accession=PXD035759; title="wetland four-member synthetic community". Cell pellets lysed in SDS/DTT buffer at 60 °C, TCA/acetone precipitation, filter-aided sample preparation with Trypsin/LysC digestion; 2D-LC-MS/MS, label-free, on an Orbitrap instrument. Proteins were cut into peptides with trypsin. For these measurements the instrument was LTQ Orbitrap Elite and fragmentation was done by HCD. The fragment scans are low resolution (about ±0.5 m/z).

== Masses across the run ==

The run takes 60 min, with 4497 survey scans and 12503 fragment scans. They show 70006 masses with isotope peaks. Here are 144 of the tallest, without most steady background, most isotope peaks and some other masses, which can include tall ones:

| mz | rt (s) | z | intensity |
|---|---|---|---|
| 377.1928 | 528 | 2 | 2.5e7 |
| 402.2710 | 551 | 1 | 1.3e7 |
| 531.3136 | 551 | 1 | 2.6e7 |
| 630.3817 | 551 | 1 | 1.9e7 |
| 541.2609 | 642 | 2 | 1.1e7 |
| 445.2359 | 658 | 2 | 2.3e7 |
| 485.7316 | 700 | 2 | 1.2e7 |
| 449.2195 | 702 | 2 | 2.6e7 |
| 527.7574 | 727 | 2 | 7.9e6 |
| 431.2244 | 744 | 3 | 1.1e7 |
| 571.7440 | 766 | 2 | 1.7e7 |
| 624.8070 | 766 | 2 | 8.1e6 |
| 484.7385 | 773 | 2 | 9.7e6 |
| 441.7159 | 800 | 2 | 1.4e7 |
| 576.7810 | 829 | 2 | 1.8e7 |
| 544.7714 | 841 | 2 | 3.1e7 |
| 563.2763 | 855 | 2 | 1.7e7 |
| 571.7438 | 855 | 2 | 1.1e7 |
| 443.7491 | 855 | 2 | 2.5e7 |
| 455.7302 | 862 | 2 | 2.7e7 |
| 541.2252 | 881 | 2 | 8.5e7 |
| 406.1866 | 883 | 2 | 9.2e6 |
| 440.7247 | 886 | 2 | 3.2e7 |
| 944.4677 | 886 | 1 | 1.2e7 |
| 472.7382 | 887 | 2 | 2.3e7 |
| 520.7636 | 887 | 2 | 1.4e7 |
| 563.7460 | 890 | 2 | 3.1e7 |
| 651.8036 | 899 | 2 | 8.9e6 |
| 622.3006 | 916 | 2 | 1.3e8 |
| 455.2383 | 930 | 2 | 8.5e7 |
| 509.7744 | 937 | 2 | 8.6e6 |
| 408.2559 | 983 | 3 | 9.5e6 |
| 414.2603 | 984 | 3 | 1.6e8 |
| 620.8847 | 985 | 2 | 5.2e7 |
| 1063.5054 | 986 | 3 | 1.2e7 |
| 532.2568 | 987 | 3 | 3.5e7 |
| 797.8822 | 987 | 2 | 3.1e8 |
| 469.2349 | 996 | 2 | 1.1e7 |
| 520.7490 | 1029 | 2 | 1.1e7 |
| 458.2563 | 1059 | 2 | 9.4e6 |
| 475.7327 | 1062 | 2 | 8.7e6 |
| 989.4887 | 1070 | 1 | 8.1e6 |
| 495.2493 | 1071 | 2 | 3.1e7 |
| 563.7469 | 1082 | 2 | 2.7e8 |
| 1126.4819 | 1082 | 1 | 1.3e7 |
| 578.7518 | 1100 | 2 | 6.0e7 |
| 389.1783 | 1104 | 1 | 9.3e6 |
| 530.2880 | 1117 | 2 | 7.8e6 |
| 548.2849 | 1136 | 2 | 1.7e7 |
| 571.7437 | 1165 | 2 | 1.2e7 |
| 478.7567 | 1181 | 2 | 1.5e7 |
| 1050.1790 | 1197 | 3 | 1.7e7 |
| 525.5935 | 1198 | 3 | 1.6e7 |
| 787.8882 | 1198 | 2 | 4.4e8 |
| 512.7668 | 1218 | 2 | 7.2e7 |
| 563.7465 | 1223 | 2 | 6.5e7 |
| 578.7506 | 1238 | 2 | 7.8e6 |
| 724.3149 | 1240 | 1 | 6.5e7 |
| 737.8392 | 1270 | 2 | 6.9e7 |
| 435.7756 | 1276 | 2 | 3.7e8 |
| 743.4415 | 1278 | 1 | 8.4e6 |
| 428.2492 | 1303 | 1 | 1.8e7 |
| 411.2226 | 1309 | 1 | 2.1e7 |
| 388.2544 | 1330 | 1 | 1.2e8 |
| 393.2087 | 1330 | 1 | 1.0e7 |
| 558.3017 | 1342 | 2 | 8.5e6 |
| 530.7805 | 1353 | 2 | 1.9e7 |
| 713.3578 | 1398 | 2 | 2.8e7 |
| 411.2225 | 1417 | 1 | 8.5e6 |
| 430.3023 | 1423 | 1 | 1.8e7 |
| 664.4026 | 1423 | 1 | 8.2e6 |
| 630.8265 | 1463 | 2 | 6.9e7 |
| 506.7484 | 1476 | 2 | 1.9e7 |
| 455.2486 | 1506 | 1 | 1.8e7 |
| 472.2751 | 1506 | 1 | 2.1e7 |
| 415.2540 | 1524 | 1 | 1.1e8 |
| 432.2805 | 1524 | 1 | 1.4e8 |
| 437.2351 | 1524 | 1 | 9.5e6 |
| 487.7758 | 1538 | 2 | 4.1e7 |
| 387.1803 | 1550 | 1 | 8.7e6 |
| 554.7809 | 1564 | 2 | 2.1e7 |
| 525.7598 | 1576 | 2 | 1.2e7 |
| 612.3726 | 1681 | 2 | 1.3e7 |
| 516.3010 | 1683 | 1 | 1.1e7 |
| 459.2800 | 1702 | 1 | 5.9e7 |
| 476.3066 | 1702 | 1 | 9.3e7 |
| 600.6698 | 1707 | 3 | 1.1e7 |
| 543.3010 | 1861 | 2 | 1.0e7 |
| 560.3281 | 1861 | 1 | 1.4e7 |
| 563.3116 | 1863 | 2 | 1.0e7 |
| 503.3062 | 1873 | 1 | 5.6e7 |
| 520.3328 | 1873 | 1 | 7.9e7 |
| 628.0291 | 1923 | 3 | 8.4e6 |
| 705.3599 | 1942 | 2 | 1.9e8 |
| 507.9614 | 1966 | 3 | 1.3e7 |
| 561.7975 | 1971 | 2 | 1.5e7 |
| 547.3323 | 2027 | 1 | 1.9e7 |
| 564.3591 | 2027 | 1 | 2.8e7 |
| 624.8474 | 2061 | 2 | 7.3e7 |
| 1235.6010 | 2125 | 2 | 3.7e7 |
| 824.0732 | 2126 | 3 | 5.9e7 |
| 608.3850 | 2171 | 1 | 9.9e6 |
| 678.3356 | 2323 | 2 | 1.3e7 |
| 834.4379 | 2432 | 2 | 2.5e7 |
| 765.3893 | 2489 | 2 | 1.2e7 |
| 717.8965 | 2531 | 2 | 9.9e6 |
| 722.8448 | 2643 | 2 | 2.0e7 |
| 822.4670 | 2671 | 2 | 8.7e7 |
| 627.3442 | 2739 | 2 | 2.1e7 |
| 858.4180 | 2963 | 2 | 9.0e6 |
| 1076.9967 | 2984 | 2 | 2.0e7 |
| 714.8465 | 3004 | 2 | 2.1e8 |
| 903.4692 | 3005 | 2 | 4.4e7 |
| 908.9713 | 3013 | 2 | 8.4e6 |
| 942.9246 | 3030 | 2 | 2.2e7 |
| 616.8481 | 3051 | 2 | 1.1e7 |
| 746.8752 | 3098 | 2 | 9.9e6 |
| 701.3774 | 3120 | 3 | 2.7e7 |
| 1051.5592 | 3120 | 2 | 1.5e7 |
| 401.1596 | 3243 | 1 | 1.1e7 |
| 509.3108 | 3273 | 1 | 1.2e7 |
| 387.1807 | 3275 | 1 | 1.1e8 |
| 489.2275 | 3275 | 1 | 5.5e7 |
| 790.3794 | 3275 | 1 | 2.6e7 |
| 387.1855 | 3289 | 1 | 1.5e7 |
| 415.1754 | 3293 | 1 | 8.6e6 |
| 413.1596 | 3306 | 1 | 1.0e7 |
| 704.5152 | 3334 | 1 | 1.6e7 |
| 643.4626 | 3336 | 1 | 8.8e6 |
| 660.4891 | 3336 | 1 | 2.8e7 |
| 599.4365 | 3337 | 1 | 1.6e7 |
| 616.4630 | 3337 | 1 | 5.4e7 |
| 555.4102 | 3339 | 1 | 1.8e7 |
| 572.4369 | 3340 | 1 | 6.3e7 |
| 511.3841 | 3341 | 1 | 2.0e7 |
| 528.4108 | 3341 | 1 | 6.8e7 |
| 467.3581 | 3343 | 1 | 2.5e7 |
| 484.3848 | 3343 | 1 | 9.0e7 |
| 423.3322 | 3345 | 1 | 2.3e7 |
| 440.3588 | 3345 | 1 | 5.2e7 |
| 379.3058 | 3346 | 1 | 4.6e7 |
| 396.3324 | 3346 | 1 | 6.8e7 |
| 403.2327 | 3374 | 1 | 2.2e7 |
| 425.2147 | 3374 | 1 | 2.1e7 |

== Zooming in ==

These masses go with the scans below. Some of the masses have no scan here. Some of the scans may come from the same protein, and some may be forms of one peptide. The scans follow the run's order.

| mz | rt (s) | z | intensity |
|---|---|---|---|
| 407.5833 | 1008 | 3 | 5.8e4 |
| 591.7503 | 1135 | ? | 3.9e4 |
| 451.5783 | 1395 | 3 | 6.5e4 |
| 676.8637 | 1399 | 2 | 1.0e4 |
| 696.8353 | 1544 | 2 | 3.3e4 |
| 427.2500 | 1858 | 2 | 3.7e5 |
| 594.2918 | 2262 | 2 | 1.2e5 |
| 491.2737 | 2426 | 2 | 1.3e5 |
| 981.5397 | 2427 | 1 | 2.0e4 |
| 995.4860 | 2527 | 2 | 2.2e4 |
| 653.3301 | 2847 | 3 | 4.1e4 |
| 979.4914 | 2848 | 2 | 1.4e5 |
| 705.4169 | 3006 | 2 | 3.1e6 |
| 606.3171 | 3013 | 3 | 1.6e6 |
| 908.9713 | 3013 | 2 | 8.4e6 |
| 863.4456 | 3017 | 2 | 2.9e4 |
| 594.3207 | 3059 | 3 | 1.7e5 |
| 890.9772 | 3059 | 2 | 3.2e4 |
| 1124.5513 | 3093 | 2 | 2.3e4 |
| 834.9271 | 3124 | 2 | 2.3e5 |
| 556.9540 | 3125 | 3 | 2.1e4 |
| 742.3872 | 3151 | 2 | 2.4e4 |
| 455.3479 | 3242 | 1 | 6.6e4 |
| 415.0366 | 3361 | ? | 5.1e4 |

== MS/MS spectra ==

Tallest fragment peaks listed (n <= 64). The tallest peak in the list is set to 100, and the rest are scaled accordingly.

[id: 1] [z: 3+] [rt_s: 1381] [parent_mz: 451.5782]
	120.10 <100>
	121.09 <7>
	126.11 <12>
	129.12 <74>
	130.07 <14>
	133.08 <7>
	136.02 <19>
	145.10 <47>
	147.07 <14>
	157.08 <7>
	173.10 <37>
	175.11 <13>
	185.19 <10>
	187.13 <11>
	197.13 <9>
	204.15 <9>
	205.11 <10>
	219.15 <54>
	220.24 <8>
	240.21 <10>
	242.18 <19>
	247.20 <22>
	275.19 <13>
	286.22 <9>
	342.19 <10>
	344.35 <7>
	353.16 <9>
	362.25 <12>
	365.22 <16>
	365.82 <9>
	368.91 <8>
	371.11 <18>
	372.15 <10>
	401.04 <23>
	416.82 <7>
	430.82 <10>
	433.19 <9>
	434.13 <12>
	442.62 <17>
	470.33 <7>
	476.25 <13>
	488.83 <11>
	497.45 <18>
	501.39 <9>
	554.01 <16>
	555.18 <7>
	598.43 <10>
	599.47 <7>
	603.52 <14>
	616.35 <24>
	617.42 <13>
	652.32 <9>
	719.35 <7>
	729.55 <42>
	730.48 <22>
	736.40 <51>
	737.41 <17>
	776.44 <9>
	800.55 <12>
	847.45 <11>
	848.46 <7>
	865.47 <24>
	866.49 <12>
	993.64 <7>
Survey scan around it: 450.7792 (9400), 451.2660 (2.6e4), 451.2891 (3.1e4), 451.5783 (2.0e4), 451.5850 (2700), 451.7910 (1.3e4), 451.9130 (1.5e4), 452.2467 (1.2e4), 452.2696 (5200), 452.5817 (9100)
What each peak is: 147.07 y1 +K; 204.15 y2 +G; 275.19 y3 +A; 362.25 y4 +S; 476.25 y5 +N; 736.40 y7 +PY; 368.91 y7^2; 865.47 y8 +E; 433.19 y8^2; 993.64 y9 +K; 497.45 y9^2; 554.01 y10^2 +L; 603.52 y11^2 +V; 247.20 b2 +FV; 129.12 y1-H2O; 187.13 y2-NH3; 344.35 y4-H2O; 719.35 y7-NH3; 847.45 y8-H2O; 470.33 b4-H2O; 219.15 a2; 120.10 immonium F; 136.02 immonium Y; 737.41 y7 isotope; 866.49 y8 isotope
Shortlist:
1. FVLKEPYNSAGK	firm
From: ATP-grasp domain-containing protein (Ccel_3257, B8I0Z0)

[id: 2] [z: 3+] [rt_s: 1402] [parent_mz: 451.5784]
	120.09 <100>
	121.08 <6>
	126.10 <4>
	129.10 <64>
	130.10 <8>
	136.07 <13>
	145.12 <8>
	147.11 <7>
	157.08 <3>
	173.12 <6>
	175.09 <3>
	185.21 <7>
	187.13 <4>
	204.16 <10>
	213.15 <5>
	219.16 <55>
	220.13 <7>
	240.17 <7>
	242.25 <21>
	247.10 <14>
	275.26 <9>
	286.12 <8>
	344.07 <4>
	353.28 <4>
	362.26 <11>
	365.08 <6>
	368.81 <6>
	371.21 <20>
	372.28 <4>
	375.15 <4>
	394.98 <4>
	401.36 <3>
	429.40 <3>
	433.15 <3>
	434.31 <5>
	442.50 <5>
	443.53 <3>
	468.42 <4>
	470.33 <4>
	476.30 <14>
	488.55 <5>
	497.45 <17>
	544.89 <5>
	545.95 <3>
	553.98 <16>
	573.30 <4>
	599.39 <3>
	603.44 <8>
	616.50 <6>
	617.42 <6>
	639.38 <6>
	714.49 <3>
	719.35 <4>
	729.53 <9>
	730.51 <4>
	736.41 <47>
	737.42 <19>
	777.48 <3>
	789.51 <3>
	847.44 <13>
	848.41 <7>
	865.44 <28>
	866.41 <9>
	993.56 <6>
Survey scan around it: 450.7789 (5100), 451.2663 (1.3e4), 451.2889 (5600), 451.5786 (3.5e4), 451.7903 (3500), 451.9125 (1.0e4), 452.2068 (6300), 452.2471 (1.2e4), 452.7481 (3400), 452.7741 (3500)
Same precursor as scan 1 and at about the same time. Shared peaks include that scan's y7, y7^2, y8, y8^2, y9, y9^2, y10^2 and y11^2.
What each peak is: 147.11 y1 +K; 204.16 y2 +G; 275.26 y3 +A; 362.26 y4 +S; 476.30 y5 +N; 639.38 y6 +Y; 736.41 y7 +P; 368.81 y7^2; 865.44 y8 +E; 433.15 y8^2; 993.56 y9 +K; 497.45 y9^2; 553.98 y10^2 +L; 603.44 y11^2 +V; 247.10 b2 +FV; 617.42 b5 +LKE; 714.49 b6 +P; 129.10 y1-H2O; 187.13 y2-NH3; 719.35 y7-NH3; 847.44 y8-H2O; 470.33 b4-H2O; 599.39 b5-H2O; 219.16 a2; 120.09 immonium F; 136.07 immonium Y; 737.42 y7 isotope; 866.41 y8 isotope
Shortlist:
1. FVLKEPYNSAGK	firm
From: ATP-grasp domain-containing protein (Ccel_3257, B8I0Z0)

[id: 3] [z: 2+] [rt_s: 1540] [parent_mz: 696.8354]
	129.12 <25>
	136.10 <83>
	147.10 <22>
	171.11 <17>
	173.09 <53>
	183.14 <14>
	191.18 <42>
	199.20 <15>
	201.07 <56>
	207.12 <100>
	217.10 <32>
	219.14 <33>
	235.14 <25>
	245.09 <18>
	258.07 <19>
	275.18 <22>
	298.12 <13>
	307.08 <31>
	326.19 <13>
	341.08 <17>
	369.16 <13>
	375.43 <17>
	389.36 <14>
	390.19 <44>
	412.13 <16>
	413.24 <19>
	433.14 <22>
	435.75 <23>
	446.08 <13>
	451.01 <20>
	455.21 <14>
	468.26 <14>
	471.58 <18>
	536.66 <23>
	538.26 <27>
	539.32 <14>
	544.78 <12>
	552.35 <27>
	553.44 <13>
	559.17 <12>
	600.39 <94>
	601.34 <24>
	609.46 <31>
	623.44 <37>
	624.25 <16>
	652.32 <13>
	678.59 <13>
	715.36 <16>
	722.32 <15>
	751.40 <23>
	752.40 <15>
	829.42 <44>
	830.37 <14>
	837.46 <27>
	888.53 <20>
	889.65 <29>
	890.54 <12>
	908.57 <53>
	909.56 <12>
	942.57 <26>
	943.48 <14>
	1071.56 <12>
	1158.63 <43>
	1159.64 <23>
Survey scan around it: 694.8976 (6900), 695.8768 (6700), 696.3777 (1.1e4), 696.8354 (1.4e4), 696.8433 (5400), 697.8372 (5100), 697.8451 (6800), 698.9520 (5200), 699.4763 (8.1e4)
What each peak is: 147.10 y1 +K; 275.18 y2 +Q; 390.19 y3 +D; 600.39 y5 +PI; 715.36 y6 +D; 829.42 y7 +N; 942.57 y8 +L; 1071.56 y9 +E; 1158.63 y10 +S; 235.14 b2 +AY; 129.12 y1-H2O; 217.10 b2-H2O; 433.14 b4-H2O; 207.12 a2; 136.10 immonium Y; 601.34 y5 isotope; 830.37 y7 isotope; 943.48 y8 isotope; 1159.64 y10 isotope
Shortlist:
1. AYSELNDPIDQK	firm
From: Lysine--tRNA ligase (lysS, B8I5W4)

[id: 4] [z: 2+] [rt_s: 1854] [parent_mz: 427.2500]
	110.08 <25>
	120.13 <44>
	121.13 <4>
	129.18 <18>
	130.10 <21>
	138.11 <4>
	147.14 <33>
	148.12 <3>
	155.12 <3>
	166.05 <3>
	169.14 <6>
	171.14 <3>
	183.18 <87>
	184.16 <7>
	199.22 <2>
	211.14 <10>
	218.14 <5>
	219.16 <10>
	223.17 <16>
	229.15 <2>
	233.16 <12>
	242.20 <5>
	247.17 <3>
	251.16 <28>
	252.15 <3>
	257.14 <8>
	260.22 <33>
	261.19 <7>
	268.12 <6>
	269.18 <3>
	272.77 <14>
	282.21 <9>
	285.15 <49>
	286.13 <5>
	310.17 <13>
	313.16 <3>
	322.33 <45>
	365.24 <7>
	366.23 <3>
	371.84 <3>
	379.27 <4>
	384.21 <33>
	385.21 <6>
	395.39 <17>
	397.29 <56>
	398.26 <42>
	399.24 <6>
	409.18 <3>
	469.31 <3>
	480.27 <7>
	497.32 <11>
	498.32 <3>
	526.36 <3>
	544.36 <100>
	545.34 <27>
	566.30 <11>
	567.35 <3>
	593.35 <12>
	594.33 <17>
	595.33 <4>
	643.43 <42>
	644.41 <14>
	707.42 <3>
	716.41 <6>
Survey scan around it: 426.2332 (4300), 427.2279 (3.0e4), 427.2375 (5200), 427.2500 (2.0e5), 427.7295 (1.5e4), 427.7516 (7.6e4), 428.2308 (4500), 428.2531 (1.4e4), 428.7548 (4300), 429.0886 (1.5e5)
What each peak is: 147.14 y1 +K; 260.22 y2 +I; 397.29 y3 +H; 544.36 y4 +F; 272.77 y4^2; 643.43 y5 +V; 322.33 y5^2; 211.14 b2 +[Gln->pyro-Glu]-QV; 310.17 b3 +V; 594.33 b5 +FH; 707.42 b6 +I; 129.18 y1-H2O; 130.10 y1-NH3; 242.20 y2-H2O; 379.27 y3-H2O; 526.36 y4-H2O; 183.18 a2; 282.21 a3; 566.30 a5; 110.08 immonium H; 120.13 immonium F; 545.34 y4 isotope; 595.33 b5 isotope; 644.41 y5 isotope
Shortlist:
1. [Gln->pyro-Glu]-QVVFHIK	firm
From: Uncharacterized protein (Ccel_1342, B8I198)

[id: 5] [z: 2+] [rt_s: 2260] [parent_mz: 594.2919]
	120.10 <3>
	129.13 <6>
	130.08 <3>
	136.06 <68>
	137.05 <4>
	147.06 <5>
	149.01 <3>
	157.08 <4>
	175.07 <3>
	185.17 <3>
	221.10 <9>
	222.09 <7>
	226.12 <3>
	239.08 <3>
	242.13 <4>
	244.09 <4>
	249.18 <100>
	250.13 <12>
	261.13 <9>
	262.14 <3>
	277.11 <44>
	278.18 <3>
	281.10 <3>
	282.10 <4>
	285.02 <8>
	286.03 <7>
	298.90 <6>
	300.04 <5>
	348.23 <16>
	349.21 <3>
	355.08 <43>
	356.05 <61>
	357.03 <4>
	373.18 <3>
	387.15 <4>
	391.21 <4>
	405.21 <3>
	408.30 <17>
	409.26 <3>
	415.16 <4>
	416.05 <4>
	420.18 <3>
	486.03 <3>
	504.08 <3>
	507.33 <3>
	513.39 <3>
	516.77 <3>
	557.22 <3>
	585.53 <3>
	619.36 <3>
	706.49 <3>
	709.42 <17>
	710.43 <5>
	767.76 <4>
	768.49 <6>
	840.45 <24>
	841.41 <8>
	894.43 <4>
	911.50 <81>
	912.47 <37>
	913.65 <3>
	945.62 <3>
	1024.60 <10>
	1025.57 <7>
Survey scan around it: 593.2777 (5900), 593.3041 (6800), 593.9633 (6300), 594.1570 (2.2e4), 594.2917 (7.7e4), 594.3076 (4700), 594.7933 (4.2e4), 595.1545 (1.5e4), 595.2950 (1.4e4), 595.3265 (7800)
What each peak is: 147.06 y1 +K; 261.13 y2 +N; 408.30 y3 +F; 507.33 y4 +V; 709.42 y6 +DS; 355.08 y6^2; 840.45 y7 +M; 911.50 y8 +A; 1024.60 y9 +L; 277.11 b2 +YL; 348.23 b3 +A; 129.13 y1-H2O; 244.09 y2-NH3; 391.21 y3-NH3; 894.43 y8-NH3; 249.18 a2; 120.10 immonium F; 409.26 y3 isotope; 710.43 y6 isotope; 841.41 y7 isotope; 912.47 y8 isotope; 1025.57 y9 isotope
Shortlist:
1. YLAMDSVFNK	firm
From: Uncharacterized protein (Ccel_1475, B8I203)

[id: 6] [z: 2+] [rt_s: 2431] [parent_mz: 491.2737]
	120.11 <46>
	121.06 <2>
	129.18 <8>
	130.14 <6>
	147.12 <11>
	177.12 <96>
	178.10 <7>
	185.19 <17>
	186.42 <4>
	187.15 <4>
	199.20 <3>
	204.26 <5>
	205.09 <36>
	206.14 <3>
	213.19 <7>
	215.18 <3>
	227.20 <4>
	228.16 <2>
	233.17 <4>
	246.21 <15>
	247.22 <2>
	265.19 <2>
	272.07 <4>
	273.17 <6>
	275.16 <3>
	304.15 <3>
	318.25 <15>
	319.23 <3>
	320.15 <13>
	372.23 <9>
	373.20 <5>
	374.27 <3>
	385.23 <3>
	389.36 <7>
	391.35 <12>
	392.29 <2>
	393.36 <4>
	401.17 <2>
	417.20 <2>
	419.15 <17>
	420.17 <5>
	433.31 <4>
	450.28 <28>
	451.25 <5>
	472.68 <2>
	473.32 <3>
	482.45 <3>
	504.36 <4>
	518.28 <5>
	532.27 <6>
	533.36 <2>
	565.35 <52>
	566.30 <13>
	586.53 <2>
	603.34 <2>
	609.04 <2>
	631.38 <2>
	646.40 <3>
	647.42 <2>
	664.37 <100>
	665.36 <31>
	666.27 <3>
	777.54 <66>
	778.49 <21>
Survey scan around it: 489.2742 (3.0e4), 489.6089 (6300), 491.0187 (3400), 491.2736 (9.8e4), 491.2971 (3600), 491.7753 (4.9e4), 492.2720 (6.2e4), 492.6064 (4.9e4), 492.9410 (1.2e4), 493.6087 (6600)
What each peak is: 147.12 y1 +K; 246.21 y2 +V; 393.36 y3 +F; 450.28 y4 +G; 565.35 y5 +D; 664.37 y6 +V; 777.54 y7 +I; 205.09 b2 +GF; 318.25 b3 +I; 417.20 b4 +V; 532.27 b5 +D; 129.18 y1-H2O; 433.31 y4-NH3; 646.40 y6-H2O; 187.15 b2-H2O; 177.12 a2; 120.11 immonium F; 451.25 y4 isotope; 533.36 b5 isotope; 566.30 y5 isotope; 665.36 y6 isotope; 778.49 y7 isotope
Shortlist:
1. GFIVDGFVK	firm
From: RNA-binding S4 domain protein (Ccel_0003, B8I3R4)

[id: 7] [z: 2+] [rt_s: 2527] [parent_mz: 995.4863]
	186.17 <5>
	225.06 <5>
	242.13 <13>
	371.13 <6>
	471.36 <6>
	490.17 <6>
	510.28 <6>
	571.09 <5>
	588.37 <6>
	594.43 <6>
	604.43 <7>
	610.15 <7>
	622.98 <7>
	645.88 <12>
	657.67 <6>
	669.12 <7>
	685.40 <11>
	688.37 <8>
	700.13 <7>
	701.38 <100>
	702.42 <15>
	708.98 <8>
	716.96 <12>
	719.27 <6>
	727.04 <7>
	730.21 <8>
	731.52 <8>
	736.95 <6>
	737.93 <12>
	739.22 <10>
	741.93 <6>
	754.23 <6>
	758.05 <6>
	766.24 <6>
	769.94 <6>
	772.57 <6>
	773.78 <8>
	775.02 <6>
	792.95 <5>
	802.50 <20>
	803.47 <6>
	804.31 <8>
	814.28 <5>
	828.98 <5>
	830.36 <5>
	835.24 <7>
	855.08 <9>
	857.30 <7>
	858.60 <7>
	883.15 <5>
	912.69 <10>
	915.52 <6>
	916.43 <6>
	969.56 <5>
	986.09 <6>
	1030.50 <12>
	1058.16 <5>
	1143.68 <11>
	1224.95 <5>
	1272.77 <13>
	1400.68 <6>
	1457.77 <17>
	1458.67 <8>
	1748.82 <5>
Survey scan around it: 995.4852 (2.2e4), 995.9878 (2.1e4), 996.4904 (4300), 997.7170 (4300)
What each peak is: 604.43 y4; 701.38 y5 +P; 802.50 y6 +T; 915.52 y7 +L; 1030.50 y8 +D; 1143.68 y9 +I; 1272.77 y10 +E; 1400.68 y11 +Q; 1457.77 y12 +G; 1748.82 y14 +YQ; 242.13 b2 +IQ; 490.17 y3-NH3; 225.06 b2-NH3; 830.36 b7-NH3; 702.42 y5 isotope; 803.47 y6 isotope; 1458.67 y12 isotope
Shortlist:
1. IQYQGQEIDLTPPW[Dioxidation]NR	good
From: Lysine--tRNA ligase (lysS, B8I5W4)

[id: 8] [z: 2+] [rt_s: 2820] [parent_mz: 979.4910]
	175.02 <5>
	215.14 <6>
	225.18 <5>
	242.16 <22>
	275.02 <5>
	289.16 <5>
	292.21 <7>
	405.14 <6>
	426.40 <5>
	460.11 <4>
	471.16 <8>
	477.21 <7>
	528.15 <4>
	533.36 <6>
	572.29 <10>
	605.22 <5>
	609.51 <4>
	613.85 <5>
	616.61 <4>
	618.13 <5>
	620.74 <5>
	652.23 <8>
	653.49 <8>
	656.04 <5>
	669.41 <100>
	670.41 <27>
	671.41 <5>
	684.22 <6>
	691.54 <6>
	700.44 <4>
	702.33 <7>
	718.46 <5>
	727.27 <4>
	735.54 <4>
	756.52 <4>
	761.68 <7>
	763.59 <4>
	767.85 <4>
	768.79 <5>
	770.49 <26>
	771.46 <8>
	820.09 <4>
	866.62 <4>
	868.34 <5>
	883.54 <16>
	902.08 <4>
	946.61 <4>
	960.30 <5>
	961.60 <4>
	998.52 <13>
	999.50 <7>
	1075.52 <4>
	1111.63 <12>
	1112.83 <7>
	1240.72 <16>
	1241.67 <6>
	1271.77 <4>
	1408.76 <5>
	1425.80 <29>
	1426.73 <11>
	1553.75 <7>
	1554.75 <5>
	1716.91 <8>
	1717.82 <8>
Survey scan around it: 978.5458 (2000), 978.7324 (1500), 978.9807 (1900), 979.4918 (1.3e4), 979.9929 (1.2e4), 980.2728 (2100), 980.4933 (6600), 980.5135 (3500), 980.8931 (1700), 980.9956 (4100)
Compared with scan 7, this peptide measures about 31.99 Da lighter. Recurring here: scan 7's b2. Moved by the same mass: that scan's y5 to 669.41, y6 to 770.49, y7 to 883.54, y8 to 998.52, y9 to 1111.63.
What each peak is: 289.16 y2 +NR; 669.41 y5 +PPW; 770.49 y6 +T; 883.54 y7 +L; 998.52 y8 +D; 1111.63 y9 +I; 1240.72 y10 +E; 1425.80 y12 +GQ; 1553.75 y13 +Q; 1716.91 y14 +Y; 242.16 b2 +IQ; 405.14 b3 +Y; 533.36 b4 +Q; 718.46 b6 +GQ; 1075.52 b9 +EID; 1408.76 y12-NH3; 225.18 b2-NH3; 700.44 b6-H2O; 1271.77 b11-H2O; 572.29 b5-H2O or y4; 670.41 y5 isotope; 771.46 y6 isotope; 999.50 y8 isotope; 1241.67 y10 isotope; 1426.73 y12 isotope; 1554.75 y13 isotope; 1717.82 y14 isotope
Shortlist:
1. IQYQGQEIDLTPPWNR	firm
From: Lysine--tRNA ligase (lysS, B8I5W4)

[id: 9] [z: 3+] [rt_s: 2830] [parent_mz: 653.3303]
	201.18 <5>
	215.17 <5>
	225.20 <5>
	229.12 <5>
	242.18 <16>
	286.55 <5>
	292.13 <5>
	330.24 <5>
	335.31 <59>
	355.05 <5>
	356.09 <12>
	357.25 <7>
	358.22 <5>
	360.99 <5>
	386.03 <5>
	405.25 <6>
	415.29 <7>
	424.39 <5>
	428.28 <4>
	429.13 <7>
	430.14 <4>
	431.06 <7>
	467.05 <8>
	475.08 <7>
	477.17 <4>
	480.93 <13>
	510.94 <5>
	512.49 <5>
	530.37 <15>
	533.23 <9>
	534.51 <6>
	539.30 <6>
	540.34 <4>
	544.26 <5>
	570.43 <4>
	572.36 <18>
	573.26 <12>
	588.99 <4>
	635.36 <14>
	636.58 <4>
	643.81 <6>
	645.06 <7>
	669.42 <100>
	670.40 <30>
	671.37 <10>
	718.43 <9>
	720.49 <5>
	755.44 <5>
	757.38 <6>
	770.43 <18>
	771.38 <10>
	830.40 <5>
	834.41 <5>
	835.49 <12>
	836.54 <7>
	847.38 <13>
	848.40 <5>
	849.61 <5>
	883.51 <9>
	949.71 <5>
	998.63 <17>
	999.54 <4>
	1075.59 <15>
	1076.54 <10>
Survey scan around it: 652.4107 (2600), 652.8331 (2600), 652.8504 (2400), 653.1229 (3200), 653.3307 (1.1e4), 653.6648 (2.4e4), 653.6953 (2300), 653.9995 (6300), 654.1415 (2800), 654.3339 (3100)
The same neutral mass as scan 8, in a different charge state and at about the same time. Shared peaks include scan 8's b3, b4, b6, b9, y5, y6, y7 and y8.
What each peak is: 572.36 y4; 669.42 y5 +P; 335.31 y5^2; 770.43 y6 +T; 883.51 y7 +L; 998.63 y8 +D; 242.18 b2 +IQ; 405.25 b3 +Y; 533.23 b4 +Q; 718.43 b6 +GQ; 847.38 b7 +E; 480.93 b8^2 +I; 1075.59 b9 +D; 835.49 b14^2; 225.20 b2-NH3; 830.40 b7-NH3; 670.40 y5 isotope; 771.38 y6 isotope; 848.40 b7 isotope; 999.54 y8 isotope; 1076.54 b9 isotope
Shortlist:
1. IQYQGQEIDLTPPWNR	firm
From: Lysine--tRNA ligase (lysS, B8I5W4)

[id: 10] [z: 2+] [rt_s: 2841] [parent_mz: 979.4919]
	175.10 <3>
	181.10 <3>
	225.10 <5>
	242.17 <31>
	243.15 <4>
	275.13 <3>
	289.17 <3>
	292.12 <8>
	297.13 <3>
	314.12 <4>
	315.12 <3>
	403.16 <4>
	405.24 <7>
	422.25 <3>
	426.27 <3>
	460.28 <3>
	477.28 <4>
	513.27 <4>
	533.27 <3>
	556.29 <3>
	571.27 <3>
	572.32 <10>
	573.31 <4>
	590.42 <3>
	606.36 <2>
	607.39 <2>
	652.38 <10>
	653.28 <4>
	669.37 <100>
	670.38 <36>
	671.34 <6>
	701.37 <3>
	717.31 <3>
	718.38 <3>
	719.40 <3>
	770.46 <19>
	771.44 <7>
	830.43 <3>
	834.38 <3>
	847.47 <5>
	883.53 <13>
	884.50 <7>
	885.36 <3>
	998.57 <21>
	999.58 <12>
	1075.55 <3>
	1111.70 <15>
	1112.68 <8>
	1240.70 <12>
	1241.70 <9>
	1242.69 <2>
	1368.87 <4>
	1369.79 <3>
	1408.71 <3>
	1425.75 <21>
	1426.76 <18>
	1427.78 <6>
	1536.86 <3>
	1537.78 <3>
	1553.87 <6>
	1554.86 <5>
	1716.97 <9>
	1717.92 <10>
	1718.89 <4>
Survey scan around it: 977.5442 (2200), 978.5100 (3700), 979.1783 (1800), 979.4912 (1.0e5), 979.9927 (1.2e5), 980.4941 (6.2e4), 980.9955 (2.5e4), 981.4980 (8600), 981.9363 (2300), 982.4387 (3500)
The same neutral mass as scan 9, at another charge and at about the same time. Shared peaks include that scan's b4, b6, b7, b9, y5, y6, y7 and y8.
What each peak is: 175.10 y1 +R; 289.17 y2 +N; 669.37 y5 +PPW; 770.46 y6 +T; 883.53 y7 +L; 998.57 y8 +D; 1111.70 y9 +I; 556.29 y9^2; 1240.70 y10 +E; 1425.75 y12 +GQ; 1553.87 y13 +Q; 1716.97 y14 +Y; 242.17 b2 +IQ; 405.24 b3 +Y; 533.27 b4 +Q; 590.42 b5 +G; 718.38 b6 +Q; 847.47 b7 +E; 1075.55 b9 +ID; 652.38 y5-NH3; 1408.71 y12-NH3; 1536.86 y13-NH3; 225.10 b2-NH3; 701.37 b6-NH3; 830.43 b7-NH3; 572.32 y4 or b5-H2O; 653.28 y5-NH3 isotope; 670.38 y5 isotope; 771.44 y6 isotope; 884.50 y7 isotope; 999.58 y8 isotope; 1112.68 y9 isotope; 1241.70 y10 isotope; 1426.76 y12 isotope; 1537.78 y13-NH3 isotope; 1554.86 y13 isotope; 1717.92 y14 isotope
Shortlist:
1. IQYQGQEIDLTPPWNR	firm
From: Lysine--tRNA ligase (lysS, B8I5W4)

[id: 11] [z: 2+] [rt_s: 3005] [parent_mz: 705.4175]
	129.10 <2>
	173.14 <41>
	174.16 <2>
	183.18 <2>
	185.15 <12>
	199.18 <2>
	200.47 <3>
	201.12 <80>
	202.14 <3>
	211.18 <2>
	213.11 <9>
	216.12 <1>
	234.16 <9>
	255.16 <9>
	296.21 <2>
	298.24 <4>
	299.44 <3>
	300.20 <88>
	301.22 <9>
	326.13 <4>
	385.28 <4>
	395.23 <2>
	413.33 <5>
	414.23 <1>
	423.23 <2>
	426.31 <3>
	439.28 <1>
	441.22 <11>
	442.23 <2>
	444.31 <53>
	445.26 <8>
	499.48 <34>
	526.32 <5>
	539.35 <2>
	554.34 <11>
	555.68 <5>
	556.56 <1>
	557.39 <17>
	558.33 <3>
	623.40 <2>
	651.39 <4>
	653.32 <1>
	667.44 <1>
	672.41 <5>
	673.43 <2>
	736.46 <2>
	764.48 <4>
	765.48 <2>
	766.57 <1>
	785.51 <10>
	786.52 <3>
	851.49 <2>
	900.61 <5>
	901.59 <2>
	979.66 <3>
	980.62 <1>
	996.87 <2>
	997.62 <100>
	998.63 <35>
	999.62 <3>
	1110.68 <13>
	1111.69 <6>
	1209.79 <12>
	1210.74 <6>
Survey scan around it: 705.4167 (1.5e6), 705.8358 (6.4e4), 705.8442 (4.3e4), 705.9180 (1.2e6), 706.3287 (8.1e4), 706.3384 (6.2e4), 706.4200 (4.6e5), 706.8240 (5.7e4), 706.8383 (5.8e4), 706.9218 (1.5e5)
What each peak is: 234.16 y2 +SK; 444.31 y4 +PI; 557.39 y5 +L; 672.41 y6 +D; 785.51 y7 +L; 900.61 y8 +D; 997.62 y9 +P; 499.48 y9^2; 1110.68 y10 +I; 1209.79 y11 +V; 201.12 b2 +TV; 300.20 b3 +V; 413.33 b4 +I; 129.10 y1-H2O; 426.31 y4-H2O; 539.35 y5-H2O; 979.66 y9-H2O; 183.18 b2-H2O; 395.23 b4-H2O; 173.14 a2; 385.28 a4; 414.23 b4 isotope; 445.26 y4 isotope; 558.33 y5 isotope; 673.43 y6 isotope; 786.52 y7 isotope; 901.59 y8 isotope; 998.63 y9 isotope; 1111.69 y10 isotope; 1210.74 y11 isotope
Shortlist:
1. TVVIPDLDLPISK	firm
From: ATP-grasp domain-containing protein (Ccel_3257, B8I0Z0)

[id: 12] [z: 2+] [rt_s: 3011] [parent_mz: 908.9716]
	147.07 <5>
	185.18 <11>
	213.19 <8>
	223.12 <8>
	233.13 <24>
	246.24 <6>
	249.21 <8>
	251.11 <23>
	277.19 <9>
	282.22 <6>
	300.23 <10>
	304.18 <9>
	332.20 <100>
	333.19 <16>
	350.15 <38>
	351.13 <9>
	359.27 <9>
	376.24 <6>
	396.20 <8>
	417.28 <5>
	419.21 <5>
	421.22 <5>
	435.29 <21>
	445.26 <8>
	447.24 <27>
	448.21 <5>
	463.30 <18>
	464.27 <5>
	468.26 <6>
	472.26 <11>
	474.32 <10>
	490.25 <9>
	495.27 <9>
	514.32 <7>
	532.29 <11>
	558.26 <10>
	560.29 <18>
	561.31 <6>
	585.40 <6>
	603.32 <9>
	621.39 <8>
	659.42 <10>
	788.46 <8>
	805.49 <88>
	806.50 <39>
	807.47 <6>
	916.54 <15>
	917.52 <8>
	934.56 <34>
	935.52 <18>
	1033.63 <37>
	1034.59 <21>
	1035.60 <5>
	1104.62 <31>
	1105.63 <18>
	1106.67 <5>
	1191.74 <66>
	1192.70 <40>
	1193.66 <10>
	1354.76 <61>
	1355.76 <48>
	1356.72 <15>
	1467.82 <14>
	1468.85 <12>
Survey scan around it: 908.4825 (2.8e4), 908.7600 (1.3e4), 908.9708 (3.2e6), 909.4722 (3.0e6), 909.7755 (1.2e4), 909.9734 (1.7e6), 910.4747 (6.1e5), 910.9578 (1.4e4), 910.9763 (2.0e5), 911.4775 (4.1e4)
What each peak is: 147.07 y1 +K; 246.24 y2 +V; 359.27 y3 +I; 474.32 y4 +D; 621.39 y5 +F; 805.49 y7 +PS; 934.56 y8 +E; 1033.63 y9 +V; 1104.62 y10 +A; 1191.74 y11 +S; 1354.76 y12 +Y; 1467.82 y13 +I; 251.11 b2 +YS; 350.15 b3 +V; 463.30 b4 +I; 603.32 y5-H2O; 788.46 y7-NH3; 916.54 y8-H2O; 233.13 b2-H2O; 332.20 b3-H2O; 445.26 b4-H2O; 223.12 a2; 435.29 a4; 351.13 b3 isotope; 464.27 b4 isotope; 806.50 y7 isotope; 935.52 y8 isotope; 1034.59 y9 isotope; 1105.63 y10 isotope; 1192.70 y11 isotope; 1355.76 y12 isotope; 1468.85 y13 isotope
Shortlist:
1. YSVIYSAVEPSFDIVK	firm
From: Uncharacterized protein (Ccel_1475, B8I203)

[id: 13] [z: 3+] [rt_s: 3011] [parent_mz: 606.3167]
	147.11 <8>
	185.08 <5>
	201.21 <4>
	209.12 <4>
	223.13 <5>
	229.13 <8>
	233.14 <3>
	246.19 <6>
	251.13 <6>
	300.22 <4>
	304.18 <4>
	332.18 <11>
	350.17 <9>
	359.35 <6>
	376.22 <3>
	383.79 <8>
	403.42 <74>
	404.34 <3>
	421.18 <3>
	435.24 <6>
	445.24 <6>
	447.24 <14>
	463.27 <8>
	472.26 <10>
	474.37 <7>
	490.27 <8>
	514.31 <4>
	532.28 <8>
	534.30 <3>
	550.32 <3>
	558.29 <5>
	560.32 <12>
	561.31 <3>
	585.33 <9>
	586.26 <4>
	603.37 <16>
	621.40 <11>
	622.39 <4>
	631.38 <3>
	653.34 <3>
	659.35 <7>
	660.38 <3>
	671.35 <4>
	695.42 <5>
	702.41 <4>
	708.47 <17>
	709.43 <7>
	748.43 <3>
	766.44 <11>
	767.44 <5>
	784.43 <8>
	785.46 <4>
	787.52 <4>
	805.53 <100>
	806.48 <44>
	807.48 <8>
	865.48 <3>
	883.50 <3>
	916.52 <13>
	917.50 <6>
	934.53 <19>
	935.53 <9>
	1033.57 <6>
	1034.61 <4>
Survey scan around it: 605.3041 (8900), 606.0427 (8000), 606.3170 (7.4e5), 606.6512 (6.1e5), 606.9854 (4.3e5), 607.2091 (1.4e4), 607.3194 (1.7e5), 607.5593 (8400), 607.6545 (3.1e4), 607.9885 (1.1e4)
The same neutral mass as scan 12, in a different charge state and at about the same time. Shared peaks include that scan's y1, y2, y3, y4, y5, y7, y8 and y9.
What each peak is: 147.11 y1 +K; 246.19 y2 +V; 359.35 y3 +I; 474.37 y4 +D; 621.40 y5 +F; 708.47 y6 +S; 805.53 y7 +P; 403.42 y7^2; 934.53 y8 +E; 1033.57 y9 +V; 251.13 b2 +YS; 350.17 b3 +V; 463.27 b4 +I; 784.43 b7 +YSA; 883.50 b8 +V; 603.37 y5-H2O; 787.52 y7-H2O; 916.52 y8-H2O; 233.14 b2-H2O; 332.18 b3-H2O; 445.24 b4-H2O; 695.42 b6-H2O; 766.44 b7-H2O; 865.48 b8-H2O; 223.13 a2; 622.39 y5 isotope; 709.43 y6 isotope; 767.44 b7-H2O isotope; 785.46 b7 isotope; 806.48 y7 isotope; 935.53 y8 isotope; 1034.61 y9 isotope
Shortlist:
1. YSVIYSAVEPSFDIVK	firm
From: Uncharacterized protein (Ccel_1475, B8I203)

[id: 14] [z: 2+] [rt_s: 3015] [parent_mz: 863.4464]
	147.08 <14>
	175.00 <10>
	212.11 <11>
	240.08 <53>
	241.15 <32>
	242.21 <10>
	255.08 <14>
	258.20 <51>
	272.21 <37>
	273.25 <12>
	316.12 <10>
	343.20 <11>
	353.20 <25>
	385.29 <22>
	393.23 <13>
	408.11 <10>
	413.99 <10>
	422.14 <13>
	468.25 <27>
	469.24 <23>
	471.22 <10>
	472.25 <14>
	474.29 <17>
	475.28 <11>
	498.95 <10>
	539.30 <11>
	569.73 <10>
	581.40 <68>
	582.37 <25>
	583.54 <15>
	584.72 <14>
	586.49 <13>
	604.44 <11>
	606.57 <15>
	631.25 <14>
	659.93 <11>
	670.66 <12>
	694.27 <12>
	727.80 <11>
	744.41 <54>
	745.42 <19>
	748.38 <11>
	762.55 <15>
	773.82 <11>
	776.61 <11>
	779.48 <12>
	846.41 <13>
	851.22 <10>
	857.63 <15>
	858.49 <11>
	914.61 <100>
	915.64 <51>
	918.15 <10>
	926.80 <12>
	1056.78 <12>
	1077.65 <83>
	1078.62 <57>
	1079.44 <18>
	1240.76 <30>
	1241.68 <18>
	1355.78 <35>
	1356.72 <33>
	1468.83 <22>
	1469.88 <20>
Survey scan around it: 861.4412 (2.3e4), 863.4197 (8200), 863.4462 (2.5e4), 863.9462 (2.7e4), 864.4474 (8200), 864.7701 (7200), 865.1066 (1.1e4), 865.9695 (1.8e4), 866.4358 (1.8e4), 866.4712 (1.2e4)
What each peak is: 272.21 y2 +PR; 385.29 y3 +L; 581.40 y5 +PV; 744.41 y6 +Y; 857.63 y7 +L; 914.61 y8 +G; 1077.65 y9 +Y; 539.30 y9^2; 1240.76 y10 +Y; 1355.78 y11 +D; 1468.83 y12 +L; 258.20 b2 +EQ; 240.08 b2-H2O; 353.20 b3-H2O; 468.25 b4-H2O; 631.25 b5-H2O; 343.20 a3; 582.37 y5 isotope; 745.42 y6 isotope; 915.64 y8 isotope; 1078.62 y9 isotope; 1241.68 y10 isotope; 1356.72 y11 isotope; 1469.88 y12 isotope
Shortlist:
1. EQLDYYGLYPVLPR	firm
From: GerMN domain-containing protein (Ccel_1351, B8I1A7)

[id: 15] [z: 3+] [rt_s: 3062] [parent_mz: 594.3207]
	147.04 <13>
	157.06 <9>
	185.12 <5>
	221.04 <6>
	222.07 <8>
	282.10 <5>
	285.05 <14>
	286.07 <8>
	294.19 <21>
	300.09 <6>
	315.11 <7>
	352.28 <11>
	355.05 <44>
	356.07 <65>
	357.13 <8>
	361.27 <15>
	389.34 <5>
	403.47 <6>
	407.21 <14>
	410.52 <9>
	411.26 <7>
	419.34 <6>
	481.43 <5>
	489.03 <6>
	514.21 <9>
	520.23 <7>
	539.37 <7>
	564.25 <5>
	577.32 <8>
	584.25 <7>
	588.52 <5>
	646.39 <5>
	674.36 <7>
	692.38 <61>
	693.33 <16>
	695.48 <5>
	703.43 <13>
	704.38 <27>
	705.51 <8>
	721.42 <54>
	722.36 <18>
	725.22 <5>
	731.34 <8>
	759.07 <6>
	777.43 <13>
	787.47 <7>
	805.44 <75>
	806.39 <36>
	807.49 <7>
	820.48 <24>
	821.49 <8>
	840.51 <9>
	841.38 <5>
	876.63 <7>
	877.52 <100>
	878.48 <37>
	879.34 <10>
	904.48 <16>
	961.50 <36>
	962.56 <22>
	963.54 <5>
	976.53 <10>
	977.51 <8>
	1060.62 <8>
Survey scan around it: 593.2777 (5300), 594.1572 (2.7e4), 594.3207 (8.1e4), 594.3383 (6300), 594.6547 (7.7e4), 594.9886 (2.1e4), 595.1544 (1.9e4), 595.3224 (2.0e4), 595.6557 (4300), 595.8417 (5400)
What each peak is: 147.04 y1 +K; 294.19 y2 +F; 721.42 y6; 361.27 y6^2; 820.48 y7 +V; 877.52 y8 +G; 976.53 y9 +V; 489.03 y9^2; 520.23 b4; 577.32 b5 +G; 692.38 b6 +D; 805.44 b7 +I; 904.48 b8 +V; 961.50 b9 +G; 481.43 b9^2; 1060.62 b10 +V; 703.43 y6-H2O; 704.38 y6-NH3; 674.36 b6-H2O; 787.47 b7-H2O; 777.43 a7; 407.21 b3 or y3; 693.33 b6 isotope; 705.51 y6-NH3 isotope; 722.36 y6 isotope; 806.39 b7 isotope; 821.49 y7 isotope; 878.48 y8 isotope; 962.56 b9 isotope; 977.51 y9 isotope
Shortlist:
1. KYDIGDIVGVQGEIFK	firm
From: Lysine--tRNA ligase (lysS, B8I5W4)

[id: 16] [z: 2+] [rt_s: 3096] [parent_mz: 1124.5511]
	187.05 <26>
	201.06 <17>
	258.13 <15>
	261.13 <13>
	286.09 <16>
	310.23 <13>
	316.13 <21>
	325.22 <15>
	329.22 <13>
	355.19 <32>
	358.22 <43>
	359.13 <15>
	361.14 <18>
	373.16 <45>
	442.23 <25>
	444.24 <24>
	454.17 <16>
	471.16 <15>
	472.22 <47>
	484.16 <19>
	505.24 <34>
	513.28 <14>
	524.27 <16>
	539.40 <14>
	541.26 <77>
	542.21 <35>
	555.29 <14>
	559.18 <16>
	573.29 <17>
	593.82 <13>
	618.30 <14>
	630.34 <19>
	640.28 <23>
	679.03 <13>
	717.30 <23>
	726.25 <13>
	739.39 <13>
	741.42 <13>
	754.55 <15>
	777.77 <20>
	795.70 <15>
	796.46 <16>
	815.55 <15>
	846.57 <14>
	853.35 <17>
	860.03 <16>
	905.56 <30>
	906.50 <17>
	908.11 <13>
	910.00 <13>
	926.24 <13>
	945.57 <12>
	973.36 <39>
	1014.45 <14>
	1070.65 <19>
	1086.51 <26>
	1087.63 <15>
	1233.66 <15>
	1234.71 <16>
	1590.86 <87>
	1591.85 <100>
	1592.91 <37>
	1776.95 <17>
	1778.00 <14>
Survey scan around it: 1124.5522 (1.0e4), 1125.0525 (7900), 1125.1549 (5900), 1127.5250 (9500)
What each peak is: 261.13 y2 +NK; 358.22 y3 +P; 505.24 y4 +F; 618.30 y5 +I; 717.30 y6 +V; 905.56 y8 +GM; 1590.86 y14; 1776.95 y16 +SV; 187.05 b2 +DA; 316.13 b3 +E; 373.16 b4 +G; 472.22 b5 +V; 559.18 b6 +S; 355.19 b4-H2O; 454.17 b5-H2O; 541.26 b6-H2O; 640.28 b7-H2O; 444.24 a5; 630.34 a7; 359.13 y3 isotope; 542.21 b6-H2O isotope; 906.50 y8 isotope; 1591.85 y14 isotope; 1778.00 y16 isotope
Shortlist:
1. DAEGVSVPMDQTIGMVIFPNK	firm
From: Uncharacterized protein (Ccel_3100, B8I066)

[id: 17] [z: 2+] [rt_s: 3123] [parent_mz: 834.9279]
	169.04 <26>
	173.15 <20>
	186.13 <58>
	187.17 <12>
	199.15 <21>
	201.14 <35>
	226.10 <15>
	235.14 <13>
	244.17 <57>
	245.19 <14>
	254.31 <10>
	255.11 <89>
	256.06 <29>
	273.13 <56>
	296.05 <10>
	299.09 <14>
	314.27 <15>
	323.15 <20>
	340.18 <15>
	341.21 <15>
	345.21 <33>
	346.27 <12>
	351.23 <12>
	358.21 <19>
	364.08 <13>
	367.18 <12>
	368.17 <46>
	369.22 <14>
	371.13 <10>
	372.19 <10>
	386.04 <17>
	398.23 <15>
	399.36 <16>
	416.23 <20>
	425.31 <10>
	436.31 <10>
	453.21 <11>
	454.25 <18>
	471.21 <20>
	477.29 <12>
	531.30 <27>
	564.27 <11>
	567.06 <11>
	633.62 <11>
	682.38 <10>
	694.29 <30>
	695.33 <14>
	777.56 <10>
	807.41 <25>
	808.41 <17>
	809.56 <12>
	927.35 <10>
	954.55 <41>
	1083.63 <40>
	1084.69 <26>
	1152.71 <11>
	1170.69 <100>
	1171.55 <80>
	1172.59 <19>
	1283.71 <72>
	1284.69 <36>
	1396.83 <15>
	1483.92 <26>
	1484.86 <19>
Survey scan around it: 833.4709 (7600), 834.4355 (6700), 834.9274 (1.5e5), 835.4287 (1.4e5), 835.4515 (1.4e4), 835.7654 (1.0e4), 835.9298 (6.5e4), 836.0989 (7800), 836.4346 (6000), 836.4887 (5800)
What each peak is: 244.17 y2 +PK; 345.21 y3 +T; 416.23 y4 +A; 531.30 y5 +D; 694.29 y6 +Y; 807.41 y7 +I; 954.55 y8 +F; 1083.63 y9 +E; 1170.69 y10 +S; 1283.71 y11 +L; 1396.83 y12 +L; 1483.92 y13 +S; 186.13 b2 +GQ; 273.13 b3 +S; 226.10 y2-H2O; 398.23 y4-H2O; 169.04 b2-NH3; 255.11 b3-H2O; 368.17 b4-H2O; 358.21 a4; 695.33 y6 isotope; 808.41 y7 isotope; 1084.69 y9 isotope; 1171.55 y10 isotope; 1284.69 y11 isotope; 1484.86 y13 isotope
Shortlist:
1. GQSLLSEFIYDATPK	firm
From: Uncharacterized protein (Ccel_1475, B8I203)

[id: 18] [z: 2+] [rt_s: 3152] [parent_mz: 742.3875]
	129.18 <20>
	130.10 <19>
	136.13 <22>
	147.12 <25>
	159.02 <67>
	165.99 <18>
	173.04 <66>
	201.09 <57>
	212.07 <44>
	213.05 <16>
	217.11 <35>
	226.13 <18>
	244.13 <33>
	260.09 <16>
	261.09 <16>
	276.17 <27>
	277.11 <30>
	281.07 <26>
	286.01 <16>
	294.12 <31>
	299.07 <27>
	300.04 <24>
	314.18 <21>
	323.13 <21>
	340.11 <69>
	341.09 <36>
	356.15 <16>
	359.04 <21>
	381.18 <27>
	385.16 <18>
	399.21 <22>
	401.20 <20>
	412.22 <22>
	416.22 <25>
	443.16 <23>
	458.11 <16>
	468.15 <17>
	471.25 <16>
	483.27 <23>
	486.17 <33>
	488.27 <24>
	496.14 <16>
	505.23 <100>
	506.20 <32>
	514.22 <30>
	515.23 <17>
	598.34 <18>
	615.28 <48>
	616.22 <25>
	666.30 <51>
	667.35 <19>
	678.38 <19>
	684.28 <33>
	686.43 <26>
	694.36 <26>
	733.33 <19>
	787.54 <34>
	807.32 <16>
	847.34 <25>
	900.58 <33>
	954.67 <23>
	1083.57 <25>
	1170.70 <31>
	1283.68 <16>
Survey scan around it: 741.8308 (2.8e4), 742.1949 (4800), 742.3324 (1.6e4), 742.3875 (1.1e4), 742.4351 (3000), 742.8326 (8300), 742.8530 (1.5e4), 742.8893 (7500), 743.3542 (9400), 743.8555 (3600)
Against scan 17, the neutral mass is about 185.08 Da lighter. Recurring here: that scan's y2, y4, y6, y7, y8, y9, y10 and y11.
What each peak is: 147.12 y1 +K; 244.13 y2 +P; 416.22 y4 +AT; 694.36 y6 +YD; 807.32 y7 +I; 954.67 y8 +F; 1083.57 y9 +E; 1170.70 y10 +S; 1283.68 y11 +L; 201.09 b2 +SL; 314.18 b3 +L; 401.20 b4 +S; 129.18 y1-H2O; 226.13 y2-H2O; 399.21 y4-NH3; 514.22 y5-NH3; 173.04 a2; 286.01 a3; 733.33 prec-H2O^2; 136.13 immonium Y
Shortlist:
1. SLLSEFIYDATPK	firm
From: Uncharacterized protein (Ccel_1475, B8I203)

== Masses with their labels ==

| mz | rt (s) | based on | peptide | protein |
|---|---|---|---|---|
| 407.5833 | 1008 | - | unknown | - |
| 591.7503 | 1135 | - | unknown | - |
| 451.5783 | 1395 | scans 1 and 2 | FVLKEPYNSAGK | ATP-grasp domain-containing protein (B8I0Z0) |
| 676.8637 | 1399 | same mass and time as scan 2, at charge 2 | FVLKEPYNSAGK | ATP-grasp domain-containing protein (B8I0Z0) |
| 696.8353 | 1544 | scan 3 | AYSELNDPIDQK | lysS |
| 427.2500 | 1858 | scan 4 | [Gln->pyro-Glu]-QVVFHIK | Uncharacterized protein (B8I198) |
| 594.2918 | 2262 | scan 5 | YLAMDSVFNK | Uncharacterized protein (B8I203) |
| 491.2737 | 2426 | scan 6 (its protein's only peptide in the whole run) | GFIVDGFVK | RNA-binding S4 domain protein (B8I3R4) (rests on one peptide) |
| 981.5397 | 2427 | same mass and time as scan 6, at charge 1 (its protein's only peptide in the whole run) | GFIVDGFVK | RNA-binding S4 domain protein (B8I3R4) (rests on one peptide) |
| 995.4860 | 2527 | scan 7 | IQYQGQEIDLTPPW[Dioxidation]NR | lysS |
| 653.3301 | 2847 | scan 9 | IQYQGQEIDLTPPWNR | lysS |
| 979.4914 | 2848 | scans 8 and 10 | IQYQGQEIDLTPPWNR | lysS |
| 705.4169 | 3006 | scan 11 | TVVIPDLDLPISK | ATP-grasp domain-containing protein (B8I0Z0) |
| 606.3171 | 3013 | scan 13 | YSVIYSAVEPSFDIVK | Uncharacterized protein (B8I203) |
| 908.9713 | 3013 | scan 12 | YSVIYSAVEPSFDIVK | Uncharacterized protein (B8I203) |
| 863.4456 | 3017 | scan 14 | EQLDYYGLYPVLPR | GerMN domain-containing protein (B8I1A7) |
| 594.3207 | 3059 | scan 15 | KYDIGDIVGVQGEIFK | lysS |
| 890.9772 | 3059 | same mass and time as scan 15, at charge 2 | KYDIGDIVGVQGEIFK | lysS |
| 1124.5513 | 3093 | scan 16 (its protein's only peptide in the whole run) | DAEGVSVPMDQTIGMVIFPNK | Uncharacterized protein (B8I066) (rests on one peptide) |
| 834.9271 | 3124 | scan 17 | GQSLLSEFIYDATPK | Uncharacterized protein (B8I203) |
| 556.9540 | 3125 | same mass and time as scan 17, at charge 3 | GQSLLSEFIYDATPK | Uncharacterized protein (B8I203) |
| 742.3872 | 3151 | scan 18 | SLLSEFIYDATPK | Uncharacterized protein (B8I203) |
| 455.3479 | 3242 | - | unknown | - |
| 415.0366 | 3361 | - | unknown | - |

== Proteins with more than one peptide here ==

- Scans 1, 2 and 11: 2 peptides of ATP-grasp domain-containing protein (Ccel_3257, B8I0Z0). These scans cover residues 83-95 and 193-204 of its 437 residues.
- Scans 3, 7, 8, 9, 10 and 15: 3 peptides of Lysine--tRNA ligase (lysS, B8I5W4). These scans cover residues 110-125, 306-321 and 420-431 of its 499 residues.
- Scans 5, 12, 13, 17 and 18: 4 peptides of Uncharacterized protein (Ccel_1475, B8I203). These scans cover residues 204-218, 230-245 and 263-272 of its 327 residues.